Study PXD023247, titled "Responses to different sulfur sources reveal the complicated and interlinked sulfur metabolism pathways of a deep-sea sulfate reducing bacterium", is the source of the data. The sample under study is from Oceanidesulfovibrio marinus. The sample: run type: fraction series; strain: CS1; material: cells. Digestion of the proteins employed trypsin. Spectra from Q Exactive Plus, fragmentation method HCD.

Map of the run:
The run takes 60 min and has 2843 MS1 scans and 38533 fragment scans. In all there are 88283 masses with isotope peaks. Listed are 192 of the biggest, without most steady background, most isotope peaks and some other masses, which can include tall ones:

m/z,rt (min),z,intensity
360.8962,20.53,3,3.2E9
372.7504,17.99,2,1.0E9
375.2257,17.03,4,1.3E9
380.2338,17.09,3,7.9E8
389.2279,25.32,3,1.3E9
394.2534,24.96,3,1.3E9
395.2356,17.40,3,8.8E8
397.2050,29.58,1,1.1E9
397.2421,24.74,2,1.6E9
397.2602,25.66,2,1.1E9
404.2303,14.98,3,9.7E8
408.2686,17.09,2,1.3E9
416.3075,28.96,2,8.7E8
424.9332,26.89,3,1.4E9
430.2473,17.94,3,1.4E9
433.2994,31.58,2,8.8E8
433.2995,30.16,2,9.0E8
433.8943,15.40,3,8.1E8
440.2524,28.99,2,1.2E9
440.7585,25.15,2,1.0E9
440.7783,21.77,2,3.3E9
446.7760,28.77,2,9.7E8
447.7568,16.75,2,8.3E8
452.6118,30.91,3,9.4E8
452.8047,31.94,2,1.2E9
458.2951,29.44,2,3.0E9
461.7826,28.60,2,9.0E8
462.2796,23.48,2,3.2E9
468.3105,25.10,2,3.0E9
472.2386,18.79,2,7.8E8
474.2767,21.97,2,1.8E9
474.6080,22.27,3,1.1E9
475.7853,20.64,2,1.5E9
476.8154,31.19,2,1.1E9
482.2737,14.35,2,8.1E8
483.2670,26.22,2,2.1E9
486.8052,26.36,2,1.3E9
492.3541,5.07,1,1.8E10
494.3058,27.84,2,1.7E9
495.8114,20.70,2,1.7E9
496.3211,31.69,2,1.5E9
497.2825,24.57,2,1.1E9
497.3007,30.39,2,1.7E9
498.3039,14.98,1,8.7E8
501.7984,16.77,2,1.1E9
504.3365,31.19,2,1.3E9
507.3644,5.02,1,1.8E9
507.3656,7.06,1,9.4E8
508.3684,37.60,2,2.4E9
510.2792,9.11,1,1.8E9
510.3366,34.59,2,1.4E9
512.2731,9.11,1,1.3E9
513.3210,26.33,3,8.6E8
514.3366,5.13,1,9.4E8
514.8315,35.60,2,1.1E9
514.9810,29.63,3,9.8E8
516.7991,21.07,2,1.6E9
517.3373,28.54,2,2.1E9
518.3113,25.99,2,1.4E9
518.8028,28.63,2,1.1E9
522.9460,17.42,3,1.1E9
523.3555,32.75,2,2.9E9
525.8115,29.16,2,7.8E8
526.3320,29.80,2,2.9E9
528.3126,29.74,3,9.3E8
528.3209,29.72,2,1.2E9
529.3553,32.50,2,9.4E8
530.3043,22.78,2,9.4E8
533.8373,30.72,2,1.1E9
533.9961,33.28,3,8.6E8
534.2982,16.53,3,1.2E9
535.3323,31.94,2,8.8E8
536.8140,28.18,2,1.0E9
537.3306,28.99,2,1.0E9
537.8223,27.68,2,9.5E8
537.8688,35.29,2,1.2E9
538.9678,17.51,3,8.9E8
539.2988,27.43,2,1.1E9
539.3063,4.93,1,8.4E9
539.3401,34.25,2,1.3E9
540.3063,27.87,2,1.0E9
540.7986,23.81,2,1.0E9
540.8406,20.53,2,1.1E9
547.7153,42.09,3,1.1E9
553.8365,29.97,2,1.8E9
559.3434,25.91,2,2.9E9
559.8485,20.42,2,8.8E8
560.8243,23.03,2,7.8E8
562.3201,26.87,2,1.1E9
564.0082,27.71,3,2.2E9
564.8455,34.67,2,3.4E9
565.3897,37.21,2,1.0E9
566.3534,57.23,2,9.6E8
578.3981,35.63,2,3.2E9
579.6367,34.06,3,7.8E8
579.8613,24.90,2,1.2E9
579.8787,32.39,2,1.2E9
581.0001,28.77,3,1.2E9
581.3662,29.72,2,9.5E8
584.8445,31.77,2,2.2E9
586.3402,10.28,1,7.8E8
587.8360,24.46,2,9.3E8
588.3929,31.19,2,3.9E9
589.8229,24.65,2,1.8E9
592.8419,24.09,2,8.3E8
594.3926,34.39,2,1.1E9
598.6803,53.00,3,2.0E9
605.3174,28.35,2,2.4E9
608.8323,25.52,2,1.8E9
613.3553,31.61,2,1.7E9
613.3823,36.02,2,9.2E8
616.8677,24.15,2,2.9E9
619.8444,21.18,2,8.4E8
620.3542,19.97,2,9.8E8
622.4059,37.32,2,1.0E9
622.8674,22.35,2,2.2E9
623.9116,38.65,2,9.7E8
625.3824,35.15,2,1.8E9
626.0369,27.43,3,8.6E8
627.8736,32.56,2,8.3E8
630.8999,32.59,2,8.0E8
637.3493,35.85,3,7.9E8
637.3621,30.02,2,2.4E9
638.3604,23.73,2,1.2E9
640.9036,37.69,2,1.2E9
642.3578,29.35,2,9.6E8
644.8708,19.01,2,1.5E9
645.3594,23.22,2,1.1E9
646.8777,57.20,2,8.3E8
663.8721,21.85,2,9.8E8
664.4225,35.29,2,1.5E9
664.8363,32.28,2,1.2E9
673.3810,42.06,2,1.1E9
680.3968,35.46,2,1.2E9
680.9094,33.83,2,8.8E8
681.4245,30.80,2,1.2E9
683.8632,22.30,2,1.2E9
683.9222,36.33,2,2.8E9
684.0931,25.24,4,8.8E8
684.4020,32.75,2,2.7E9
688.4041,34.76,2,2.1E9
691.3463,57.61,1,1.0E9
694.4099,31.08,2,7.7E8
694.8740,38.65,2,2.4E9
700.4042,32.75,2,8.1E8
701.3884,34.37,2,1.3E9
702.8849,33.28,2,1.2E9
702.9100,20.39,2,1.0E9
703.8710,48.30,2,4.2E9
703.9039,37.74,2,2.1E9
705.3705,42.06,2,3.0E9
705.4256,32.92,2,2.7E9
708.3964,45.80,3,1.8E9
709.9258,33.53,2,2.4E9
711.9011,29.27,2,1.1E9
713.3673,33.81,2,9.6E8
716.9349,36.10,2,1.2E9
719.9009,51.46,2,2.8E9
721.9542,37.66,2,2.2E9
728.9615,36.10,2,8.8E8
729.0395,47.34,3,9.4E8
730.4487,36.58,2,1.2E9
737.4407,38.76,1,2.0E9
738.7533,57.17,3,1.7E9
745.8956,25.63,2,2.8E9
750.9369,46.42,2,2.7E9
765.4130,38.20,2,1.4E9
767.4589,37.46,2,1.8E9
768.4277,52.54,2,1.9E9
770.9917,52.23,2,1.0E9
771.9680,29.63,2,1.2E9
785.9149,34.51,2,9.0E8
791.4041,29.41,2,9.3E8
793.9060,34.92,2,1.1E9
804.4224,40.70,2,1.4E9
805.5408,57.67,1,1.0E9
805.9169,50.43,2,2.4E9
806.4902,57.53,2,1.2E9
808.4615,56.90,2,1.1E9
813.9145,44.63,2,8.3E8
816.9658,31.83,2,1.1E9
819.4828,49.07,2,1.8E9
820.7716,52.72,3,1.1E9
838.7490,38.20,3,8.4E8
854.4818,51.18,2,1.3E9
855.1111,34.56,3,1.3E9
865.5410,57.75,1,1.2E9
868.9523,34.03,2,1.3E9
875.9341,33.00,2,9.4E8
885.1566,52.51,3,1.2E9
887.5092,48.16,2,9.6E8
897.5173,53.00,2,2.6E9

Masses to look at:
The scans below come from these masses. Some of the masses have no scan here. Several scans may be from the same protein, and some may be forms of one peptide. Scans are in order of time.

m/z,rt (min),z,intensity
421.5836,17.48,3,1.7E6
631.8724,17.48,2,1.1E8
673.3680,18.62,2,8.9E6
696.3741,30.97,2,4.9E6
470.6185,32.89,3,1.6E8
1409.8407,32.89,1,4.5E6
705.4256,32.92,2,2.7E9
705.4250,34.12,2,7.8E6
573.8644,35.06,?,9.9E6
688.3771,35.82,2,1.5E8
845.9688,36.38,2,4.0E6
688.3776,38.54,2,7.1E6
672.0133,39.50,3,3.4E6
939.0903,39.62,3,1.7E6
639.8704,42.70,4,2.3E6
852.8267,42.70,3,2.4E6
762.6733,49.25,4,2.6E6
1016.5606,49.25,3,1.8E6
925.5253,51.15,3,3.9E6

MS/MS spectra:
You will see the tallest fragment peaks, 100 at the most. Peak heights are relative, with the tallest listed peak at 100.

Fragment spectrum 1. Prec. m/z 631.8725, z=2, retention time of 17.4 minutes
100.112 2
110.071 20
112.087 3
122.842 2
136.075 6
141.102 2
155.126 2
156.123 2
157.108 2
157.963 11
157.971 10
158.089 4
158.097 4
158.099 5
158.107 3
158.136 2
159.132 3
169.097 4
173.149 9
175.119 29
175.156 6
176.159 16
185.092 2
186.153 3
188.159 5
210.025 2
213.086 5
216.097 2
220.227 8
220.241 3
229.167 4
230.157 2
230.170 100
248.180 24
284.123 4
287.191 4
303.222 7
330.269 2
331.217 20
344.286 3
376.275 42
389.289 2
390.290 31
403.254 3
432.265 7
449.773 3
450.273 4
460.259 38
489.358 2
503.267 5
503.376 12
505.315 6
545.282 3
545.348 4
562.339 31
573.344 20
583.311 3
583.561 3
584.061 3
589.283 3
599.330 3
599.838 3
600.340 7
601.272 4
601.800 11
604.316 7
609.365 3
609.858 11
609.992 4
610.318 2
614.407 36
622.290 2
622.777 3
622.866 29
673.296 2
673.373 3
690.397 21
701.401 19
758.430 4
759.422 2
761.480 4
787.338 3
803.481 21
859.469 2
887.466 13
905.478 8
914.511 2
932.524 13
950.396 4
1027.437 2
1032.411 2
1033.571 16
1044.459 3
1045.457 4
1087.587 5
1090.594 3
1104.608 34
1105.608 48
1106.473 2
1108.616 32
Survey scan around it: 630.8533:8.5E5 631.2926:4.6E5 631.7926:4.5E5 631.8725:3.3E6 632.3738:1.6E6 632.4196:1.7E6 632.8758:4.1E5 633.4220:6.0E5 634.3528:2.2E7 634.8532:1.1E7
Call: (tmt)-TELQGEK(tmt)
Confidence: very high, 99%
Protein: Dissimilatory-type sulfite reductase subunit beta (dsrB, A0A6P1ZKV4)
Annotation: 230.170 = tag ion, 376.275 = y1, 460.259 = b2, 562.339 = y3, 622.866 = parent-H2O^2+, 690.397 = y4, 803.481 = y5, 573.344 = b3, 331.217 = b1, 701.401 = b4, 887.466 = b6, 932.524 = y6, 432.265 = a2, 303.222 = a1, 505.315 = y2, 758.430 = b5, 545.348 = a3, 673.373 = y4-NH3, 859.469 = a6, 914.511 = y6-H2O

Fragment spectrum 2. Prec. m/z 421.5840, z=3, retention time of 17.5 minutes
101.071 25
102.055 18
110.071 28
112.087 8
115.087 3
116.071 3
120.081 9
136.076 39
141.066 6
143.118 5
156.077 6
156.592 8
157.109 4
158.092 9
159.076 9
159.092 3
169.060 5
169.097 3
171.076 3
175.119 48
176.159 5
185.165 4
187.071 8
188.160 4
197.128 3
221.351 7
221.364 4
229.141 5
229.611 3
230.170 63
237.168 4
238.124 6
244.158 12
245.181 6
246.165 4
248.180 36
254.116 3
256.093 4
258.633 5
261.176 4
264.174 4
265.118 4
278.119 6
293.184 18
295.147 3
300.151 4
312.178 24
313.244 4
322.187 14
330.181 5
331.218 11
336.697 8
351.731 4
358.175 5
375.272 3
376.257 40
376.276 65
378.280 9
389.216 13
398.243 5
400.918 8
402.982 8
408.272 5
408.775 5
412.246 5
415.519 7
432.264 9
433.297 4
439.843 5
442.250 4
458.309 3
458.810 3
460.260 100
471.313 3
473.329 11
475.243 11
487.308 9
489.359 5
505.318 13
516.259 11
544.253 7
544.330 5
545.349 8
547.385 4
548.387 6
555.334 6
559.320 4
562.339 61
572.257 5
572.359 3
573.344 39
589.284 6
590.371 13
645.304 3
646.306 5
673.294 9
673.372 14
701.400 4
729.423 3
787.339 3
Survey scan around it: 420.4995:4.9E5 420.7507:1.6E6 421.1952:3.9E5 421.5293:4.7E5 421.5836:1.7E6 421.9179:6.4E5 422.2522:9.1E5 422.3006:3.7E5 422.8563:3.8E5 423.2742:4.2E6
The same neutral mass as scan 1, at another charge and at about the same time. The peaks in common include that scan's b1, b2, b3, b4, y1, y2 and y3.
Call: (tmt)-TELQGEK(tmt)
Confidence: very high, 98%
Protein: Dissimilatory-type sulfite reductase subunit beta (dsrB, A0A6P1ZKV4)
Annotation: 460.260 = b2, 376.276 = y1, 230.170 = tag ion, 562.339 = y3, 573.344 = b3, 101.071 = immonium Q, 102.055 = immonium E, 673.372 = y4-NH3, 505.318 = y2, 244.158 = y2-H2O^2+, 331.218 = b1, 432.264 = a2, 487.308 = y2-H2O, 545.349 = a3, 336.697 = y4-H2O^2+, 555.334 = b3-H2O, 544.330 = y3-H2O, 701.400 = b4, 442.250 = b2-H2O

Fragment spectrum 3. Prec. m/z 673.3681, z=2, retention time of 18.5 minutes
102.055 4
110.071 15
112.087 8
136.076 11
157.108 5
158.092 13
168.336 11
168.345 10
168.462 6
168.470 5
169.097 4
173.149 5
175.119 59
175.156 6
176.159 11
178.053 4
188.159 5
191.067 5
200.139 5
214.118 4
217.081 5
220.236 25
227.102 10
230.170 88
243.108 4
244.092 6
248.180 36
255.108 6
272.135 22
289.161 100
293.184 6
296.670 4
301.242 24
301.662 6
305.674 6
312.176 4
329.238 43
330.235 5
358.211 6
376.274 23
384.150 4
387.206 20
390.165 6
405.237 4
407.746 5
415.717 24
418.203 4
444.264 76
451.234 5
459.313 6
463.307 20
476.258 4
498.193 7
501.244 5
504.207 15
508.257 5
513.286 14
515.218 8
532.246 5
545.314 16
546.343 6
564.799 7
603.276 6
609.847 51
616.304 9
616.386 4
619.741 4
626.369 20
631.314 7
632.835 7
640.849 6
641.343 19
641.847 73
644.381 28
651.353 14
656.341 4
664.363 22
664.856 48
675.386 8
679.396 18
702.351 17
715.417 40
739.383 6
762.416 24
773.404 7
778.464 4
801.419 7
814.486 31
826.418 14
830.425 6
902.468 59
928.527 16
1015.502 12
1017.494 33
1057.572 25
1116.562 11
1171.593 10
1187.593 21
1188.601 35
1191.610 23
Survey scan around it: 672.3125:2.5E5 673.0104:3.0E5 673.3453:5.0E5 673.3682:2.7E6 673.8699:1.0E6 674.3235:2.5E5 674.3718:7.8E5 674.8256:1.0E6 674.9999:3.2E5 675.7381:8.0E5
Call: (tmt)-VN(deam)TVAVNENR
Confidence: very high, 99%
Protein: Dissimilatory-type sulfite reductase subunit beta (dsrB, A0A6P1ZKV4)
Annotation: 289.161 = y2, 230.170 = tag ion, 444.264 = b2, 902.468 = y8, 175.119 = y1, 664.856 = parent-NH3^2+, 329.238 = b1, 715.417 = b5, 1017.494 = y9, 814.486 = b6, 644.381 = b4, 1057.572 = b8, 301.242 = a1, 272.135 = y2-NH3, 664.363 = parent-H2O^2+, 626.369 = b4-H2O, 702.351 = y6, 928.527 = b7, 545.314 = b3, 158.092 = y1-NH3, 112.087 = immonium R-NH3, 515.218 = y4-NH3, 631.314 = y5, 801.419 = y7, 244.092 = int. NE, 532.246 = y4, 157.108 = y1-H2O, 217.081 = int. N(deam)T, 418.203 = y3, 102.055 = immonium E, 214.118 = int. VN, 616.386 = a4

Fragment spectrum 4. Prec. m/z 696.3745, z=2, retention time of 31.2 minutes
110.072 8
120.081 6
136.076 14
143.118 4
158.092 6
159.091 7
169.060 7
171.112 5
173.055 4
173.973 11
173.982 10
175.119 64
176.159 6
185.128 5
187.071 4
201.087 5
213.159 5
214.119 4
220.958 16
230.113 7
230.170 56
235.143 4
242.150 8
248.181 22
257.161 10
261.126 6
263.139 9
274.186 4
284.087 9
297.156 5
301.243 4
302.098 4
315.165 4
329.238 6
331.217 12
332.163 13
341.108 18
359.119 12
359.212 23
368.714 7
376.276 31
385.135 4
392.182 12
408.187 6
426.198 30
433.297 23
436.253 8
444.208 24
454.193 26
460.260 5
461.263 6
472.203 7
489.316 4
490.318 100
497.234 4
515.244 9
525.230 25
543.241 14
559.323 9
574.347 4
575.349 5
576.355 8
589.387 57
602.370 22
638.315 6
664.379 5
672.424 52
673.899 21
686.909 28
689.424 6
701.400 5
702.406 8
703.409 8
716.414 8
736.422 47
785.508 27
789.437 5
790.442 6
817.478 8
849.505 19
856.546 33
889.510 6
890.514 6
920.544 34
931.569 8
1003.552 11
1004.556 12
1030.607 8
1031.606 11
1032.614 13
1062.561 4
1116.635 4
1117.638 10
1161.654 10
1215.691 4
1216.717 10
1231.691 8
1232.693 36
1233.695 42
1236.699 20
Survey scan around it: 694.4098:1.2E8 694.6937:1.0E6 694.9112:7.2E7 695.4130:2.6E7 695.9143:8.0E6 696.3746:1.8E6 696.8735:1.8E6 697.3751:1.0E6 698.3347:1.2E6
Call: EGDGIAIM(ox)VGGK(tmt)
Confidence: very high, 99%
Protein: Dissimilatory-type sulfite reductase subunit beta (dsrB, A0A6P1ZKV4)
Annotation: 490.318 = y3, 589.387 = y4, 230.170 = tag ion, 672.424 = y5-CH4SO, 736.422 = y5, 920.544 = y7, 856.546 = y7-CH4SO, 376.276 = y1, 785.508 = y6-CH4SO, 454.193 = b5-H2O, 525.230 = b6-H2O, 444.208 = a5, 433.297 = y2, 849.505 = y6, 341.108 = b4-H2O, 543.241 = b6, 332.163 = int. AIM(ox), 359.119 = b4, 284.087 = b3-H2O, 515.244 = a6, 242.150 = int. GIA, 472.203 = b5, 169.060 = b2-H2O, 638.315 = b7-H2O, 302.098 = b3, 187.071 = b2, 214.119 = int. VGG

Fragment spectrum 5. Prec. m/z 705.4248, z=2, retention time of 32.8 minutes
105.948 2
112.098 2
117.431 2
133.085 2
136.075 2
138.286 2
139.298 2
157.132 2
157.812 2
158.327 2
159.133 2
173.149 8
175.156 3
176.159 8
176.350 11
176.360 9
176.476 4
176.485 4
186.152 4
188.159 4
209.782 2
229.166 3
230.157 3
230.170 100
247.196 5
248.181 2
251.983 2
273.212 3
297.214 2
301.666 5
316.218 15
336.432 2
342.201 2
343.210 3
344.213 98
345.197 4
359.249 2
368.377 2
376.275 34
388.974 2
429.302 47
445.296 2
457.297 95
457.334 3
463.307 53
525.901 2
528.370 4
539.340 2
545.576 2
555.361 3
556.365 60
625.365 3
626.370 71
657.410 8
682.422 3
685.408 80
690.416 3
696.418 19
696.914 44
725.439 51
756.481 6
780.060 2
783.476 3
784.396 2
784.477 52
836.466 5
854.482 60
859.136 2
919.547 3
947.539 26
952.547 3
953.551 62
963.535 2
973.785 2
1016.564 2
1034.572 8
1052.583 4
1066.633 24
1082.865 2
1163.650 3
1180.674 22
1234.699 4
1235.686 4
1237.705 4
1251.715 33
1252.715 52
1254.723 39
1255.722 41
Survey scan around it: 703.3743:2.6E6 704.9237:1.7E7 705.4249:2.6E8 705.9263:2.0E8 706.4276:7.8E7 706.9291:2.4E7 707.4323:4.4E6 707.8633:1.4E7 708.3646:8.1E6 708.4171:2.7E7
Call: (tmt)-NIVEVYSK(tmt)
Confidence: very high, 99%
Protein: Dissimilatory-type sulfite reductase subunit beta (dsrB, A0A6P1ZKV4)
Annotation: 230.170 = tag ion, 344.213 = b1, 457.297 = b2, 685.408 = b4, 626.370 = y3, 953.551 = y6, 556.365 = b3, 854.482 = y5, 463.307 = y2, 784.477 = b5, 725.439 = y4, 429.302 = a2, 696.914 = parent-NH3^2+, 376.275 = y1, 947.539 = b6, 1066.633 = y7, 696.418 = parent-H2O^2+, 316.218 = a1, 1034.572 = b7, 657.410 = a4, 756.481 = a5, 836.466 = y5-H2O, 528.370 = a3, 919.547 = a6, 342.201 = int. IVE, 1016.564 = b7-H2O, 539.340 = b3-NH3, 136.075 = immonium Y, 445.296 = y2-H2O, 359.249 = y1-NH3

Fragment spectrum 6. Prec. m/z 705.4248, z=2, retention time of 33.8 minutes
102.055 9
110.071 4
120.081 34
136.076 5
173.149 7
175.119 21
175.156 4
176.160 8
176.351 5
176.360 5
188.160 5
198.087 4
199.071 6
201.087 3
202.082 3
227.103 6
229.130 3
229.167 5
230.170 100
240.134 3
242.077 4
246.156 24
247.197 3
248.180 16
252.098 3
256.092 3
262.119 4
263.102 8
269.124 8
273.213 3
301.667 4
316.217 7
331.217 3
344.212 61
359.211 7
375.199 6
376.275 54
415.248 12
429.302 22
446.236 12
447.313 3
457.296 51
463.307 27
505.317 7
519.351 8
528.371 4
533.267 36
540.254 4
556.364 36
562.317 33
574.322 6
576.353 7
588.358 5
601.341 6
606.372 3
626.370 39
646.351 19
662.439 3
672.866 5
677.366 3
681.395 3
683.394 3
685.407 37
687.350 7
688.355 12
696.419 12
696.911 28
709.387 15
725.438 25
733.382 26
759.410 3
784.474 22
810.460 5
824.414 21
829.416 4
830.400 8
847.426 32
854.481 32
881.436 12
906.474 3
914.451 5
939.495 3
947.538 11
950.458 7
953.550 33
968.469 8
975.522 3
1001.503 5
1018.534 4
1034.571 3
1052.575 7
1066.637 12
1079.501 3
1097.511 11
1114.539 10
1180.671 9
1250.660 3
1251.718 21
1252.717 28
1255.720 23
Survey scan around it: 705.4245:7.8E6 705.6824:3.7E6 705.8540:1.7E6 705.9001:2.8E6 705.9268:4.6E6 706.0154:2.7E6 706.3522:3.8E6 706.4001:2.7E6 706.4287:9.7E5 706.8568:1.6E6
The same precursor as scan 5. Shared peaks include that scan's b7, y1, y2, y3, y4, y5, y6 and y7.
Call: (tmt)-NIVEVYSK(tmt)
Confidence: very high, 99%
Protein: Dissimilatory-type sulfite reductase subunit beta (dsrB, A0A6P1ZKV4)
Annotation: 230.170 = tag ion, 344.212 = b1, 376.275 = y1, 457.296 = b2, 626.370 = y3, 685.407 = b4, 556.364 = b3, 953.550 = y6, 854.481 = y5, 696.911 = parent-NH3^2+, 463.307 = y2, 725.438 = y4, 784.474 = b5, 429.302 = a2, 1066.637 = y7, 696.419 = parent-H2O^2+, 947.538 = b6, 102.055 = immonium E, 316.217 = a1, 136.076 = immonium Y, 528.371 = a3, 1034.571 = b7
Likely also present: (tmt)-ELESAFEK(tmt) (2+), giving 505.317 = y2, 601.341 = b3, 759.410 = b5, 906.474 = b6, 939.495 = y6, 1052.575 = y7

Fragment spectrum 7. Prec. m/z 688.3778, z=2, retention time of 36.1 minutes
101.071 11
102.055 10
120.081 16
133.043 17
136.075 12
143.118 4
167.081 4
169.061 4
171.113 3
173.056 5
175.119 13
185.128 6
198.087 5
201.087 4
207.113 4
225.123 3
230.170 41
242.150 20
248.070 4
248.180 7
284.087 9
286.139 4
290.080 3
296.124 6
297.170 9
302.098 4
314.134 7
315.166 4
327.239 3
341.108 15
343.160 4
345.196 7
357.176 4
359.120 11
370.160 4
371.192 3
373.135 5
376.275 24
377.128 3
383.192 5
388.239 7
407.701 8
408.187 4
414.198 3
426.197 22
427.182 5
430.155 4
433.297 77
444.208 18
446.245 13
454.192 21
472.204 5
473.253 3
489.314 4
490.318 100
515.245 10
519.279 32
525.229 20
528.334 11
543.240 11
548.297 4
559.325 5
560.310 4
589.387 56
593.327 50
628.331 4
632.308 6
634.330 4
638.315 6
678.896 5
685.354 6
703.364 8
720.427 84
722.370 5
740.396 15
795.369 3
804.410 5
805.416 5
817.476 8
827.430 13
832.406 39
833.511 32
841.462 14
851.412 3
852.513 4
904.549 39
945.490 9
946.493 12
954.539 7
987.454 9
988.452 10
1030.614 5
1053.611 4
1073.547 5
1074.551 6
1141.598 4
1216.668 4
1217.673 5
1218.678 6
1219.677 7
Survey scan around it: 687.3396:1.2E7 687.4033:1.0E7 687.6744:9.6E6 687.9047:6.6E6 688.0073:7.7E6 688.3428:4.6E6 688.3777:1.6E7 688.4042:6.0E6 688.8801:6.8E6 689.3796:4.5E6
Against scan 4, this peptide measures about 15.99 Da lighter. Shared peaks include scan 4's b3, b4, b5, b6, y1, y2, y3 and y4. Moved by the same mass: scan 4's y5 to 720.427, y6 to 833.511, y7 to 904.549.
Call: EGDGIAIMVGGK(tmt)
Confidence: very high, 99%
Protein: Dissimilatory-type sulfite reductase subunit beta (dsrB, A0A6P1ZKV4)
Annotation: 490.318 = y3, 720.427 = y5, 433.297 = y2, 589.387 = y4, 230.170 = tag ion, 904.549 = y7, 833.511 = y6, 376.275 = y1, 454.192 = b5-H2O, 525.229 = b6-H2O, 242.150 = int. GIA, 444.208 = a5, 341.108 = b4-H2O, 543.240 = b6, 359.120 = b4, 102.055 = a1, 515.245 = a6, 284.087 = b3-H2O, 638.315 = b7-H2O, 185.128 = int. IA, 173.056 = int. GD, 472.204 = b5, 302.098 = b3, 169.061 = b2-H2O, 357.176 = int. DGIA, 286.139 = int. DGI, 143.118 = int. GI-CO, 343.160 = int. GDGI, 171.113 = int. GI

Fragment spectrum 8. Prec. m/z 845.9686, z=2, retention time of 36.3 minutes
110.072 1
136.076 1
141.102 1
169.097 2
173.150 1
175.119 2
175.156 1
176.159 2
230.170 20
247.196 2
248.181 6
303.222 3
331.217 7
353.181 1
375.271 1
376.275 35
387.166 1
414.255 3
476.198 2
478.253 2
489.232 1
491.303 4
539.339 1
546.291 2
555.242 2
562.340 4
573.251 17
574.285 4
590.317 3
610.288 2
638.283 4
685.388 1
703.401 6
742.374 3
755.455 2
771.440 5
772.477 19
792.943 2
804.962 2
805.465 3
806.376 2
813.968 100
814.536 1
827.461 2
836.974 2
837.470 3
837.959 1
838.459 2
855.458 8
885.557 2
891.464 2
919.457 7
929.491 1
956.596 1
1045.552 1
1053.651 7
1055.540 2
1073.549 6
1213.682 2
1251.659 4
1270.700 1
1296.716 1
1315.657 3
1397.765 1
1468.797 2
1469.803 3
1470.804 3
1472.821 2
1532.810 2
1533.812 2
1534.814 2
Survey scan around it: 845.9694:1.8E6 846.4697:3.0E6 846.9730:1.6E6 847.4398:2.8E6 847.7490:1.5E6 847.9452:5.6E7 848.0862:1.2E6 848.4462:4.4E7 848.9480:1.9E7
Call: (tmt)-TM(ox)C(cam)PALPLADK(tmt)
Confidence: very high, 99%
Protein: Dissimilatory-type sulfite reductase subunit beta (dsrB, A0A6P1ZKV4)
Annotation: 813.968 = parent-CH4SO^2+, 376.275 = y1, 230.170 = tag ion, 772.477 = y5, 855.458 = b6-CH4SO, 1053.651 = y8, 919.457 = b6, 331.217 = b1, 574.285 = b3-CH4SO, 1251.659 = b10-CH4SO, 491.303 = y2, 638.283 = b3, 562.340 = y3, 742.374 = b5-CH4SO, 1315.657 = b10, 414.255 = b2-CH4SO, 303.222 = a1, 478.253 = b2, 610.288 = a3, 885.557 = y6, 806.376 = b5, 755.455 = y5-NH3, 1213.682 = y9, 891.464 = a6, 1296.716 = y10-CH4SO, 956.596 = y7

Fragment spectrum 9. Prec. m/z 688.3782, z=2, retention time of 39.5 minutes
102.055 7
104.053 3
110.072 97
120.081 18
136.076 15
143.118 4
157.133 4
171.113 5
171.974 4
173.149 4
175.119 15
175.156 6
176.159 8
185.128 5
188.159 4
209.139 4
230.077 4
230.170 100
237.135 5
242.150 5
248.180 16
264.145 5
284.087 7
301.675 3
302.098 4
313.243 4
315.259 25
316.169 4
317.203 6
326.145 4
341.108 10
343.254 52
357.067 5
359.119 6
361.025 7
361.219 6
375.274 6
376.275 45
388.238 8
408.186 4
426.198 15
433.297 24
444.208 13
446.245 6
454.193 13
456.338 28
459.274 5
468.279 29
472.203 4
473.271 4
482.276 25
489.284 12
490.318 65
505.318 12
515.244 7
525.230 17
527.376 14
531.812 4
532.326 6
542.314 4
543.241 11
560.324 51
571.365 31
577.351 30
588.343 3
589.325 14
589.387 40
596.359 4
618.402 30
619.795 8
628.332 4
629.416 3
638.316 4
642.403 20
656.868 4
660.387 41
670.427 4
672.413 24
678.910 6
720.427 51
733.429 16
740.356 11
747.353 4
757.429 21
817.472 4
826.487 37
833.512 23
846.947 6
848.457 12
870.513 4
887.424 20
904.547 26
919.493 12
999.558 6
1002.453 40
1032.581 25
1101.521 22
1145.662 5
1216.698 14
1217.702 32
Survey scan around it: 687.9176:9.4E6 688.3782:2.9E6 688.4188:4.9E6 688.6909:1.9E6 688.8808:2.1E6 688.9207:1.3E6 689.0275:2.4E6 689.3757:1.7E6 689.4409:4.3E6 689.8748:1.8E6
Same precursor as scan 7, but 3 min later. Shared peaks include that scan's b6, y1, y2, y3, y4, y5, y6 and y7.
Call: EGDGIAIMVGGK(tmt)
Confidence: very high, 99%
Protein: Dissimilatory-type sulfite reductase subunit beta (dsrB, A0A6P1ZKV4)
Annotation: 230.170 = tag ion, 490.318 = y3, 720.427 = y5, 376.275 = y1, 589.387 = y4, 904.547 = y7, 433.297 = y2, 833.512 = y6, 525.230 = b6-H2O, 454.193 = b5-H2O, 444.208 = a5, 543.241 = b6, 341.108 = b4-H2O, 284.087 = b3-H2O, 102.055 = a1, 515.244 = a6, 359.119 = b4, 242.150 = int. GIA, 638.316 = b7-H2O, 472.203 = b5, 302.098 = b3, 230.077 = int. GDG, 316.169 = int. AIM, 104.053 = immonium M

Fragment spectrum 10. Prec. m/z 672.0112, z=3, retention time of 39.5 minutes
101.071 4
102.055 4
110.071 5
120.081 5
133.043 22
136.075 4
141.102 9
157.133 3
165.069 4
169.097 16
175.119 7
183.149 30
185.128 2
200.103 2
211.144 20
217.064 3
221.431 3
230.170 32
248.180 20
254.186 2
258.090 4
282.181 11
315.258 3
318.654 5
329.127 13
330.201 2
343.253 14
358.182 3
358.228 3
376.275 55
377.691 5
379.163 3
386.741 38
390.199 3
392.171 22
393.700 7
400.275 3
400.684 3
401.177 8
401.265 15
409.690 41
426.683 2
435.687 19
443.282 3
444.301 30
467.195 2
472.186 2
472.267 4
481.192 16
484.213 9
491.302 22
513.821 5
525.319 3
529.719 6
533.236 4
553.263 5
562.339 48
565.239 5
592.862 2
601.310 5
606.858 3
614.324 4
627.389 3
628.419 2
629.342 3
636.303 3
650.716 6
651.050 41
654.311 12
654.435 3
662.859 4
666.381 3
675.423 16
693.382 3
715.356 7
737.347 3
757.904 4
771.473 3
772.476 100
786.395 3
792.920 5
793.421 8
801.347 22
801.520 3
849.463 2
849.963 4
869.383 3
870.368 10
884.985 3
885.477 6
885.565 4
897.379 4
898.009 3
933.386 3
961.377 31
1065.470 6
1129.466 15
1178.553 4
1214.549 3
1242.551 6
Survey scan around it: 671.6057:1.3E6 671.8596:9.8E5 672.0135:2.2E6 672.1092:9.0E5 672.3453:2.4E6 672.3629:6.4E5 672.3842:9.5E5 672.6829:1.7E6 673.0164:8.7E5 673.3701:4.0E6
Compared with scan 8, the neutral mass is about 323.09 Da heavier. The peaks in common include that scan's y1, y2, y3, y5 and y6. Moved by the same mass: scan 8's b1 to 654.311 (b3 here), b2 to 801.347 (b4 here), b3 to 961.377 (b5 here), b5 to 1129.466 (b7 here), b6 to 1242.551 (b8 here).
Call: (tmt)-C(cam)YTM(ox)C(cam)PALPLADK(tmt)
Confidence: very high, 99%
Protein: Dissimilatory-type sulfite reductase subunit beta (dsrB, A0A6P1ZKV4)
Annotation: 772.476 = y5, 376.275 = y1, 562.339 = y3, 386.741 = y5^2+, 230.170 = tag ion, 961.377 = b5, 801.347 = b4, 133.043 = immonium C(cam), 491.302 = y2, 675.423 = y4, 1129.466 = b7, 329.127 = int. C(cam)PA, 654.311 = b3, 282.181 = int. PAL, 1242.551 = b8, 1065.470 = b7-CH4SO, 553.263 = b2, 136.075 = immonium Y, 885.565 = y6, 897.379 = b5-CH4SO, 1178.553 = b8-CH4SO, 636.303 = b3-H2O, 933.386 = a5, 737.347 = b4-CH4SO, 1214.549 = a8, 390.199 = b1, 443.282 = y6^2+

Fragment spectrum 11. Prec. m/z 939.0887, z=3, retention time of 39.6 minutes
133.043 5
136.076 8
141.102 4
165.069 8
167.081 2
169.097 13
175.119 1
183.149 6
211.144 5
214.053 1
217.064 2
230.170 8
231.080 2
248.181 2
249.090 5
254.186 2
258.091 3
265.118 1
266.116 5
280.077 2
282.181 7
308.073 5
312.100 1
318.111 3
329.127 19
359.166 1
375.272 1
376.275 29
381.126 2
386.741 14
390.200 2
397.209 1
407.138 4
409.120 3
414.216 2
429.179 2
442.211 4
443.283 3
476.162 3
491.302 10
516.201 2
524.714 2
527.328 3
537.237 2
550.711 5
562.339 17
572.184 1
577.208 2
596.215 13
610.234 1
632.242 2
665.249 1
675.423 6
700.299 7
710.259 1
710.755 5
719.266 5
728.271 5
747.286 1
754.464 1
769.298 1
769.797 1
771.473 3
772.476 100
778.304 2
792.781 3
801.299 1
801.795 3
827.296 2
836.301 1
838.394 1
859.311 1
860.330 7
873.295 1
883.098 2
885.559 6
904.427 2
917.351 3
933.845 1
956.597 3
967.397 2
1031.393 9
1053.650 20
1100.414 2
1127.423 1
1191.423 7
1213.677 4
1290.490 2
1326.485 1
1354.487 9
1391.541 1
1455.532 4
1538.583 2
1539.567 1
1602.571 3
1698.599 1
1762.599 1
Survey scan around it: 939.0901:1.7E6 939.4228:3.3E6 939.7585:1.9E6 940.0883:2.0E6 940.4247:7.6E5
Compared with scan 10, this peptide measures about 801.23 Da heavier. The peaks in common include scan 10's y1, y2, y3, y4, y5, y5^2+, y6 and y6^2+. Shifted by that mass: that scan's b2 to 1354.487 (b8 here), b3 to 1455.532 (b9 here), b4 to 1602.571 (b10 here), b5 to 1762.599 (b11 here).
Call: (tmt)-C(cam)M(ox)YC(cam)GNC(cam)YTM(ox)C(cam)PALPLADK(tmt)
Confidence: very high, 99%
Protein: Dissimilatory-type sulfite reductase subunit beta (dsrB, A0A6P1ZKV4)
Annotation: 772.476 = y5, 376.275 = y1, 1053.650 = y8, 329.127 = int. C(cam)PA, 562.339 = y3, 386.741 = y5^2+, 169.097 = int. PA, 491.302 = y2, 1031.393 = b6, 1354.487 = b8, 136.076 = immonium Y, 230.170 = tag ion, 700.299 = b3, 282.181 = int. PAL, 1191.423 = b7, 860.330 = b4, 885.559 = y6, 183.149 = int. LP-CO, 675.423 = y4, 249.090 = int. TM(ox), 211.144 = int. LP, 308.073 = int. M(ox)C(cam), 133.043 = immonium C(cam), 1455.532 = b9, 141.102 = int. PA-CO, 1213.677 = y9, 442.211 = int. C(cam)PAL, 527.328 = y8^2+, 476.162 = int. M(ox)C(cam)PA, 409.120 = int. TM(ox)C(cam), 1602.571 = b10, 956.597 = y7, 258.091 = int. C(cam)P, 443.283 = y6^2+, 917.351 = b5, 231.080 = int. TM(ox)-H2O, 537.237 = b2, 967.397 = b6-CH4SO, 390.200 = b1, 280.077 = int. M(ox)C(cam)-CO, 1290.490 = b8-CH4SO, 397.209 = int. PLAD, 754.464 = y5-H2O, 1391.541 = b9-CH4SO, 265.118 = int. YT, 1762.599 = b11, 572.184 = int. C(cam)YTM(ox), 1326.485 = a8, 1127.423 = b7-CH4SO, 1698.599 = b11-CH4SO

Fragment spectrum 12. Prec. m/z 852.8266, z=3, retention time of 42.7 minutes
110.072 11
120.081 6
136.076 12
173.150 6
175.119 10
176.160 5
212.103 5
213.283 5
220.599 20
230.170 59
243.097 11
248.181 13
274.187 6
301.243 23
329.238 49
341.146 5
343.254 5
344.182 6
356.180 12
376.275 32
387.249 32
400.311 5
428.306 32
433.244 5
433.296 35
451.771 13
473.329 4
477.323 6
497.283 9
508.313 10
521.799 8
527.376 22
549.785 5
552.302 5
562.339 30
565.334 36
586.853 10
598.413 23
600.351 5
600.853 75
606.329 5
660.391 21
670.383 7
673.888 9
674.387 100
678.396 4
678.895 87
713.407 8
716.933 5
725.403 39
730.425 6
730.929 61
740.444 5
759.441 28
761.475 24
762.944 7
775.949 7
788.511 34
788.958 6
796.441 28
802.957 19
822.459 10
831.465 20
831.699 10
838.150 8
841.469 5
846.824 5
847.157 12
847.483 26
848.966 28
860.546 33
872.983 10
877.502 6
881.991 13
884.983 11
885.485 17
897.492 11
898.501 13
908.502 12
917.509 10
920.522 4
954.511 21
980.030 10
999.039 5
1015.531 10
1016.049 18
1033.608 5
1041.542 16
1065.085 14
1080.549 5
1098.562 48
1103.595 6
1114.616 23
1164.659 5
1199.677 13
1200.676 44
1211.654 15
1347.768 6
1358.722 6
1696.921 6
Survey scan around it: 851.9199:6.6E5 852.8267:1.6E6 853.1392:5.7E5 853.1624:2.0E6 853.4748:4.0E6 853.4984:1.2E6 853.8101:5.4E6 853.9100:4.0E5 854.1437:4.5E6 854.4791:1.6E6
Call: (tmt)-VVVAYVPNEPPRW(diox)PTLTK(tmt)
Confidence: high, 90%
Protein: Dissimilatory-type sulfite reductase subunit beta (dsrB, A0A6P1ZKV4)
Annotation: 678.895 = y9^2+, 230.170 = tag ion, 329.238 = b1, 1200.676 = b9, 788.511 = y5, 860.546 = b6, 428.306 = b2, 376.275 = y1, 848.966 = y12^2+, 761.475 = b5, 598.413 = b4, 301.243 = a1, 1114.616 = y17^2+, 527.376 = b3, 885.485 = b13^2+ M+1, 1065.085 = y16^2+, 898.501 = y13^2+, 847.157 = parent-H2O^3+ M+1, 136.076 = immonium Y, 884.983 = b13^2+, 980.030 = y14^2+, 670.383 = y9-NH3^2+, 775.949 = b12^2+, 477.323 = y2, 1696.921 = y12, 433.244 = int. VVAY, 341.146 = int. PNE, 400.311 = a2, 846.824 = parent-H2O^3+

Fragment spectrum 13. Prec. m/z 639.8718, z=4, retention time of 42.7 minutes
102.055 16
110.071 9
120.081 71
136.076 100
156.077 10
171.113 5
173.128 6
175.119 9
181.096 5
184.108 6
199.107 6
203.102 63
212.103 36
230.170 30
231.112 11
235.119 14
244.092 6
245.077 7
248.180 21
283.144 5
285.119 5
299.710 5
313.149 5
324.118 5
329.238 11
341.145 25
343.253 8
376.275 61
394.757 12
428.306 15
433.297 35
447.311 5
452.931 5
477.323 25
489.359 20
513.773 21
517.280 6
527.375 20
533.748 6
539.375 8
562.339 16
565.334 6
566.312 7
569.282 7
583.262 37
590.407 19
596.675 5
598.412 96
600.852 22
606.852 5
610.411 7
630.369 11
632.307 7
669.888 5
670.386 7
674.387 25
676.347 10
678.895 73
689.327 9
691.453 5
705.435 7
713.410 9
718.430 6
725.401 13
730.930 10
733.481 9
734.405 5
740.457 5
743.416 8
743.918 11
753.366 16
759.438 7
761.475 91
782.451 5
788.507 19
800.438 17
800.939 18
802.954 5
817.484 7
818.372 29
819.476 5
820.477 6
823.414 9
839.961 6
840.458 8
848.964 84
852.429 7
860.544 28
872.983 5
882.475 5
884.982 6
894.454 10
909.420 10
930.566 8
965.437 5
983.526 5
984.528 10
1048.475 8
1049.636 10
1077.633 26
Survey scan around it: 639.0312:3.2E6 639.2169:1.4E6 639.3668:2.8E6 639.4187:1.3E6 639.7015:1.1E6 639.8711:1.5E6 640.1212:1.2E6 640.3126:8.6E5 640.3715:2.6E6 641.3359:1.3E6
The same neutral mass as scan 12, in a different charge state and at about the same time. Recurring here: scan 12's b5, b6, b13^2+, y1, y2, y5, y9^2+ and y12^2+.
Call: (tmt)-VVVAYVPNEPPRW(diox)PTLTK(tmt)
Confidence: high, 85%
Protein: Dissimilatory-type sulfite reductase subunit beta (dsrB, A0A6P1ZKV4)
Annotation: 136.076 = immonium Y, 598.412 = b4, 761.475 = b5, 848.964 = y12^2+, 678.895 = y9^2+, 376.275 = y1, 212.103 = int. PN, 230.170 = tag ion, 860.544 = b6, 477.323 = y2, 341.145 = int. PNE, 527.375 = b3, 590.407 = y3, 788.507 = y5, 800.939 = y11^2+ M+1, 800.438 = y11^2+, 102.055 = immonium E, 428.306 = b2, 394.757 = y5^2+, 630.369 = y8^2+, 743.918 = y10^2+ M+1, 329.238 = b1, 733.481 = a5, 743.416 = y10^2+, 840.458 = y12-NH3^2+, 566.312 = y12^3+, 569.282 = int. PPRW(diox), 670.386 = y9-NH3^2+, 184.108 = int. PN-CO, 244.092 = int. NE, 884.982 = b13^2+, 199.107 = int. PT, 839.961 = y12-H2O^2+, 691.453 = y4, 171.113 = int. VA, 181.096 = int. PT-H2O, 734.405 = y10-H2O^2+, 452.931 = y9^3+, 669.888 = y9-H2O^2+

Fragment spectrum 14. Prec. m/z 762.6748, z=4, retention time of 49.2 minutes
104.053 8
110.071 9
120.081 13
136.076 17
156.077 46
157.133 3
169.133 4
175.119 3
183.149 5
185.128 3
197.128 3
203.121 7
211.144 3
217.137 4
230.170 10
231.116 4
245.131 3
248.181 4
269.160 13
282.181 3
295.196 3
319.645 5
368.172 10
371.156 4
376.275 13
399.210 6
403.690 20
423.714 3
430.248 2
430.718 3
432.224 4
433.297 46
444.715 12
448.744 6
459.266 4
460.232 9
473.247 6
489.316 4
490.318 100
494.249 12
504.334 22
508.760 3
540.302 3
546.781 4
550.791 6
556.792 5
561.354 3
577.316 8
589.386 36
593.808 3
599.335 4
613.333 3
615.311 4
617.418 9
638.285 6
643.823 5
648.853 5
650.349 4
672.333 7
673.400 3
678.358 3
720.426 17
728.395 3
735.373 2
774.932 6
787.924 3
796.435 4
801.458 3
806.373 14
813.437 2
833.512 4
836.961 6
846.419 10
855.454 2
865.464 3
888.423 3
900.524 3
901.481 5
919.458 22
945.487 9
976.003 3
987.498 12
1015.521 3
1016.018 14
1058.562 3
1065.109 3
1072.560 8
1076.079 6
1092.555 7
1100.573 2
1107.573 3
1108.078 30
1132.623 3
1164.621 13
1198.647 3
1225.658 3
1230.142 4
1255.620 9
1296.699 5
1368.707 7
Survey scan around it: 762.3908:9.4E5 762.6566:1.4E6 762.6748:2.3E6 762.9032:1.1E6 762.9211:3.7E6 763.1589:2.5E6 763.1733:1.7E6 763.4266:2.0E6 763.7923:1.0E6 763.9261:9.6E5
Relative to scan 8, this peptide measures about 1356.75 Da heavier. Shared peaks include that scan's b3, b5, b6 and y1.
Call: (tmt)-TM(ox)C(cam)PALPLADK(tmt)EGDGIAIMVGGK(tmt)
Confidence: high, 90%
Protein: Dissimilatory-type sulfite reductase subunit beta (dsrB, A0A6P1ZKV4)
Annotation: 490.318 = y3, 433.297 = y2, 589.386 = y4, 1108.078 = b17^2+, 919.458 = b6, 720.426 = y5, 806.373 = b5, 1016.018 = b15^2+, 1164.621 = b18^2+, 376.275 = y1, 987.498 = b14^2+, 230.170 = tag ion, 104.053 = immonium M, 1072.560 = b16^2+, 203.121 = int. MV-CO, 836.961 = b11^2+, 638.285 = b3, 901.481 = b12^2+, 183.149 = int. LP-CO, 1230.142 = b19^2+, 833.512 = y6, 217.137 = int. IM-CO, 231.116 = int. MV, 245.131 = int. IM, 282.181 = int. PAL, 1065.109 = y17^2+, 157.133 = int. AL-CO, 295.196 = y4^2+, 185.128 = int. AL, 211.144 = int. LP, 855.454 = b6-CH4SO

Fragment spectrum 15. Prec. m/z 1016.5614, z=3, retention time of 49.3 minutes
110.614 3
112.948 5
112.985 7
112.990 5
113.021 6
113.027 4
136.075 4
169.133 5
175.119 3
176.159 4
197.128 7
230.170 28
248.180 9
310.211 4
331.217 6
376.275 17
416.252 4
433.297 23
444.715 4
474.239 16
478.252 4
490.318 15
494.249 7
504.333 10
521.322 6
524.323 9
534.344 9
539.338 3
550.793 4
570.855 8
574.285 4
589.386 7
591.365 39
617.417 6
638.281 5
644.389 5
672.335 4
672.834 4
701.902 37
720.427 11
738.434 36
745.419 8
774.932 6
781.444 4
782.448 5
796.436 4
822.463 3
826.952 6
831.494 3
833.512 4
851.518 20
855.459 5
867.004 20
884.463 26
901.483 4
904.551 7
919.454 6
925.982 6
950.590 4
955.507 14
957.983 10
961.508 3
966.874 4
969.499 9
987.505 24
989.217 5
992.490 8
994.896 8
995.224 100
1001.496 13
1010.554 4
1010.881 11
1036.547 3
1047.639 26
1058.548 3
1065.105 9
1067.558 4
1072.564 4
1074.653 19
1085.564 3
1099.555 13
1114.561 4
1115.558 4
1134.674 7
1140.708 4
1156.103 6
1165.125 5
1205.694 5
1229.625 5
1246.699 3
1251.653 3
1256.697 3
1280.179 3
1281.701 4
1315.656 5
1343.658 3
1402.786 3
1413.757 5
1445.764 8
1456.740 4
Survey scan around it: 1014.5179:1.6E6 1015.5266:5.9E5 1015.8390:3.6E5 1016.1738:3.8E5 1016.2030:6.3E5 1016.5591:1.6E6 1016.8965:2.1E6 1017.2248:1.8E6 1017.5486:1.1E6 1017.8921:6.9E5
Same neutral mass as scan 14, in a different charge state and at about the same time. The peaks in common include scan 14's b16^2+, y1, y2, y3, y4, y5, y6 and y17^2+.
Call: (tmt)-TM(ox)C(cam)PALPLADK(tmt)EGDGIAIMVGGK(tmt)
Confidence: very high, 99%
Protein: Dissimilatory-type sulfite reductase subunit beta (dsrB, A0A6P1ZKV4)
Annotation: 995.224 = parent-CH4SO^3+, 230.170 = tag ion, 987.505 = b14^2+, 433.297 = y2, 867.004 = y13^2+, 1074.653 = y9, 376.275 = y1, 490.318 = y3, 1099.555 = b17-NH3^2+, 1010.881 = parent-NH3^3+, 720.427 = y5, 1065.105 = y17^2+, 589.386 = y4, 904.551 = y7, 919.454 = b6, 1156.103 = b18-NH3^2+, 331.217 = b1, 638.281 = b3, 1205.694 = y20^2+, 855.459 = b6-CH4SO, 1315.656 = b10, 1010.554 = parent-H2O^3+, 833.512 = y6, 574.285 = b3-CH4SO, 478.252 = b2, 1072.564 = b16^2+, 901.483 = b12^2+, 1246.699 = y11, 1251.653 = b10-CH4SO

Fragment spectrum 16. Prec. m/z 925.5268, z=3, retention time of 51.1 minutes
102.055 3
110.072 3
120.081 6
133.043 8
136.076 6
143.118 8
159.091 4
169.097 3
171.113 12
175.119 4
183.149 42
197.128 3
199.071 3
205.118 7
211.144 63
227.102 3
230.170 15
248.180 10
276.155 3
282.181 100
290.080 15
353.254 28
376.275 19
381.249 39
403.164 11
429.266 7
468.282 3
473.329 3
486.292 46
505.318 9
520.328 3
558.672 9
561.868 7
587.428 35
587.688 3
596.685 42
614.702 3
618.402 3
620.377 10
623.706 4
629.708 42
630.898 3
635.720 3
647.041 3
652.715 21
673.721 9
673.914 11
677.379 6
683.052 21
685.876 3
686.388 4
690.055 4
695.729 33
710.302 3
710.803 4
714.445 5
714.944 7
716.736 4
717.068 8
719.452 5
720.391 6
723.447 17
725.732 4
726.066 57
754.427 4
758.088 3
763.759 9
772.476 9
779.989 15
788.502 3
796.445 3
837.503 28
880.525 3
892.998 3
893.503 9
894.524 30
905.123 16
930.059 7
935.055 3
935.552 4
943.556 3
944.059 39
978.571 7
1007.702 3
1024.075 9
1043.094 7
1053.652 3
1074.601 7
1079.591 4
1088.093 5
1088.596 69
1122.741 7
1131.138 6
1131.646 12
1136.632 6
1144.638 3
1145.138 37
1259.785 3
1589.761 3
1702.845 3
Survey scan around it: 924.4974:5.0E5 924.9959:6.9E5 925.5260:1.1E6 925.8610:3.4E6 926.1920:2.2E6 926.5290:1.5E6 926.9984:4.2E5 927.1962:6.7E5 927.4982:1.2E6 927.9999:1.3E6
Call: (tmt)-K(tmt)PPIIDHSVLDNVC(cam)EIPLAVS
Confidence: very high, 99%
Protein: Dissimilatory-type sulfite reductase subunit beta (dsrB, A0A6P1ZKV4)
Annotation: 282.181 = int. PLA, 1088.596 = b15^2+, 486.292 = y5, 381.249 = int. PLAV, 944.059 = b13^2+, 1145.138 = b16^2+, 587.428 = b1, 894.524 = b12^2+, 837.503 = b11^2+, 723.447 = b9^2+, 230.170 = tag ion, 779.989 = b10^2+, 403.164 = int. C(cam)EI, 673.914 = b8^2+, 1024.075 = b14^2+, 133.043 = immonium C(cam), 205.118 = y2, 561.868 = b6^2+, 714.944 = b9-H2O^2+ M+1, 1136.632 = b16-NH3^2+, 714.445 = b9-H2O^2+, 1079.591 = b15-H2O^2+, 935.552 = b13-NH3^2+, 276.155 = y3, 110.072 = immonium H, 1007.702 = b5, 102.055 = immonium E, 468.282 = y5-H2O, 1259.785 = b7, 935.055 = b13-H2O^2+

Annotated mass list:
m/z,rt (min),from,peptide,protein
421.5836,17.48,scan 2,(tmt)-TELQGEK(tmt),dsrB
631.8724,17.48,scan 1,(tmt)-TELQGEK(tmt),dsrB
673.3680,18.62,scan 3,(tmt)-VN(deam)TVAVNENR,dsrB
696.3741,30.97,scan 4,EGDGIAIM(ox)VGGK(tmt),dsrB
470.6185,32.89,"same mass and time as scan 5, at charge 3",(tmt)-NIVEVYSK(tmt),dsrB
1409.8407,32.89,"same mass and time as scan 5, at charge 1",(tmt)-NIVEVYSK(tmt),dsrB
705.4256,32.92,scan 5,(tmt)-NIVEVYSK(tmt),dsrB
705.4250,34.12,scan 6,(tmt)-NIVEVYSK(tmt),dsrB
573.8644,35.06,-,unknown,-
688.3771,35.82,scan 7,EGDGIAIMVGGK(tmt),dsrB
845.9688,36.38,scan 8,(tmt)-TM(ox)C(cam)PALPLADK(tmt),dsrB
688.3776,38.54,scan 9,EGDGIAIMVGGK(tmt),dsrB
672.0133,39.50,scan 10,(tmt)-C(cam)YTM(ox)C(cam)PALPLADK(tmt),dsrB
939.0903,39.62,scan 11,(tmt)-C(cam)M(ox)YC(cam)GNC(cam)YTM(ox)C(cam)PALPLADK(tmt),dsrB
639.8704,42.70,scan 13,(tmt)-VVVAYVPNEPPRW(diox)PTLTK(tmt),dsrB
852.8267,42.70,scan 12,(tmt)-VVVAYVPNEPPRW(diox)PTLTK(tmt),dsrB
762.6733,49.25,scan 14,(tmt)-TM(ox)C(cam)PALPLADK(tmt)EGDGIAIMVGGK(tmt),dsrB
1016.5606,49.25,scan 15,(tmt)-TM(ox)C(cam)PALPLADK(tmt)EGDGIAIMVGGK(tmt),dsrB
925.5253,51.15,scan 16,(tmt)-K(tmt)PPIIDHSVLDNVC(cam)EIPLAVS,dsrB

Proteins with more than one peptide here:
- Scans 1, 2, 3, 4, 5, 6, 7, 8, 9, 10, 11, 12, 13, 14, 15 and 16: 10 peptides of Dissimilatory-type sulfite reductase subunit beta (dsrB, A0A6P1ZKV4). These scans cover residues 209-229, 241-288, 301-318 and 322-329 of its 386 residues.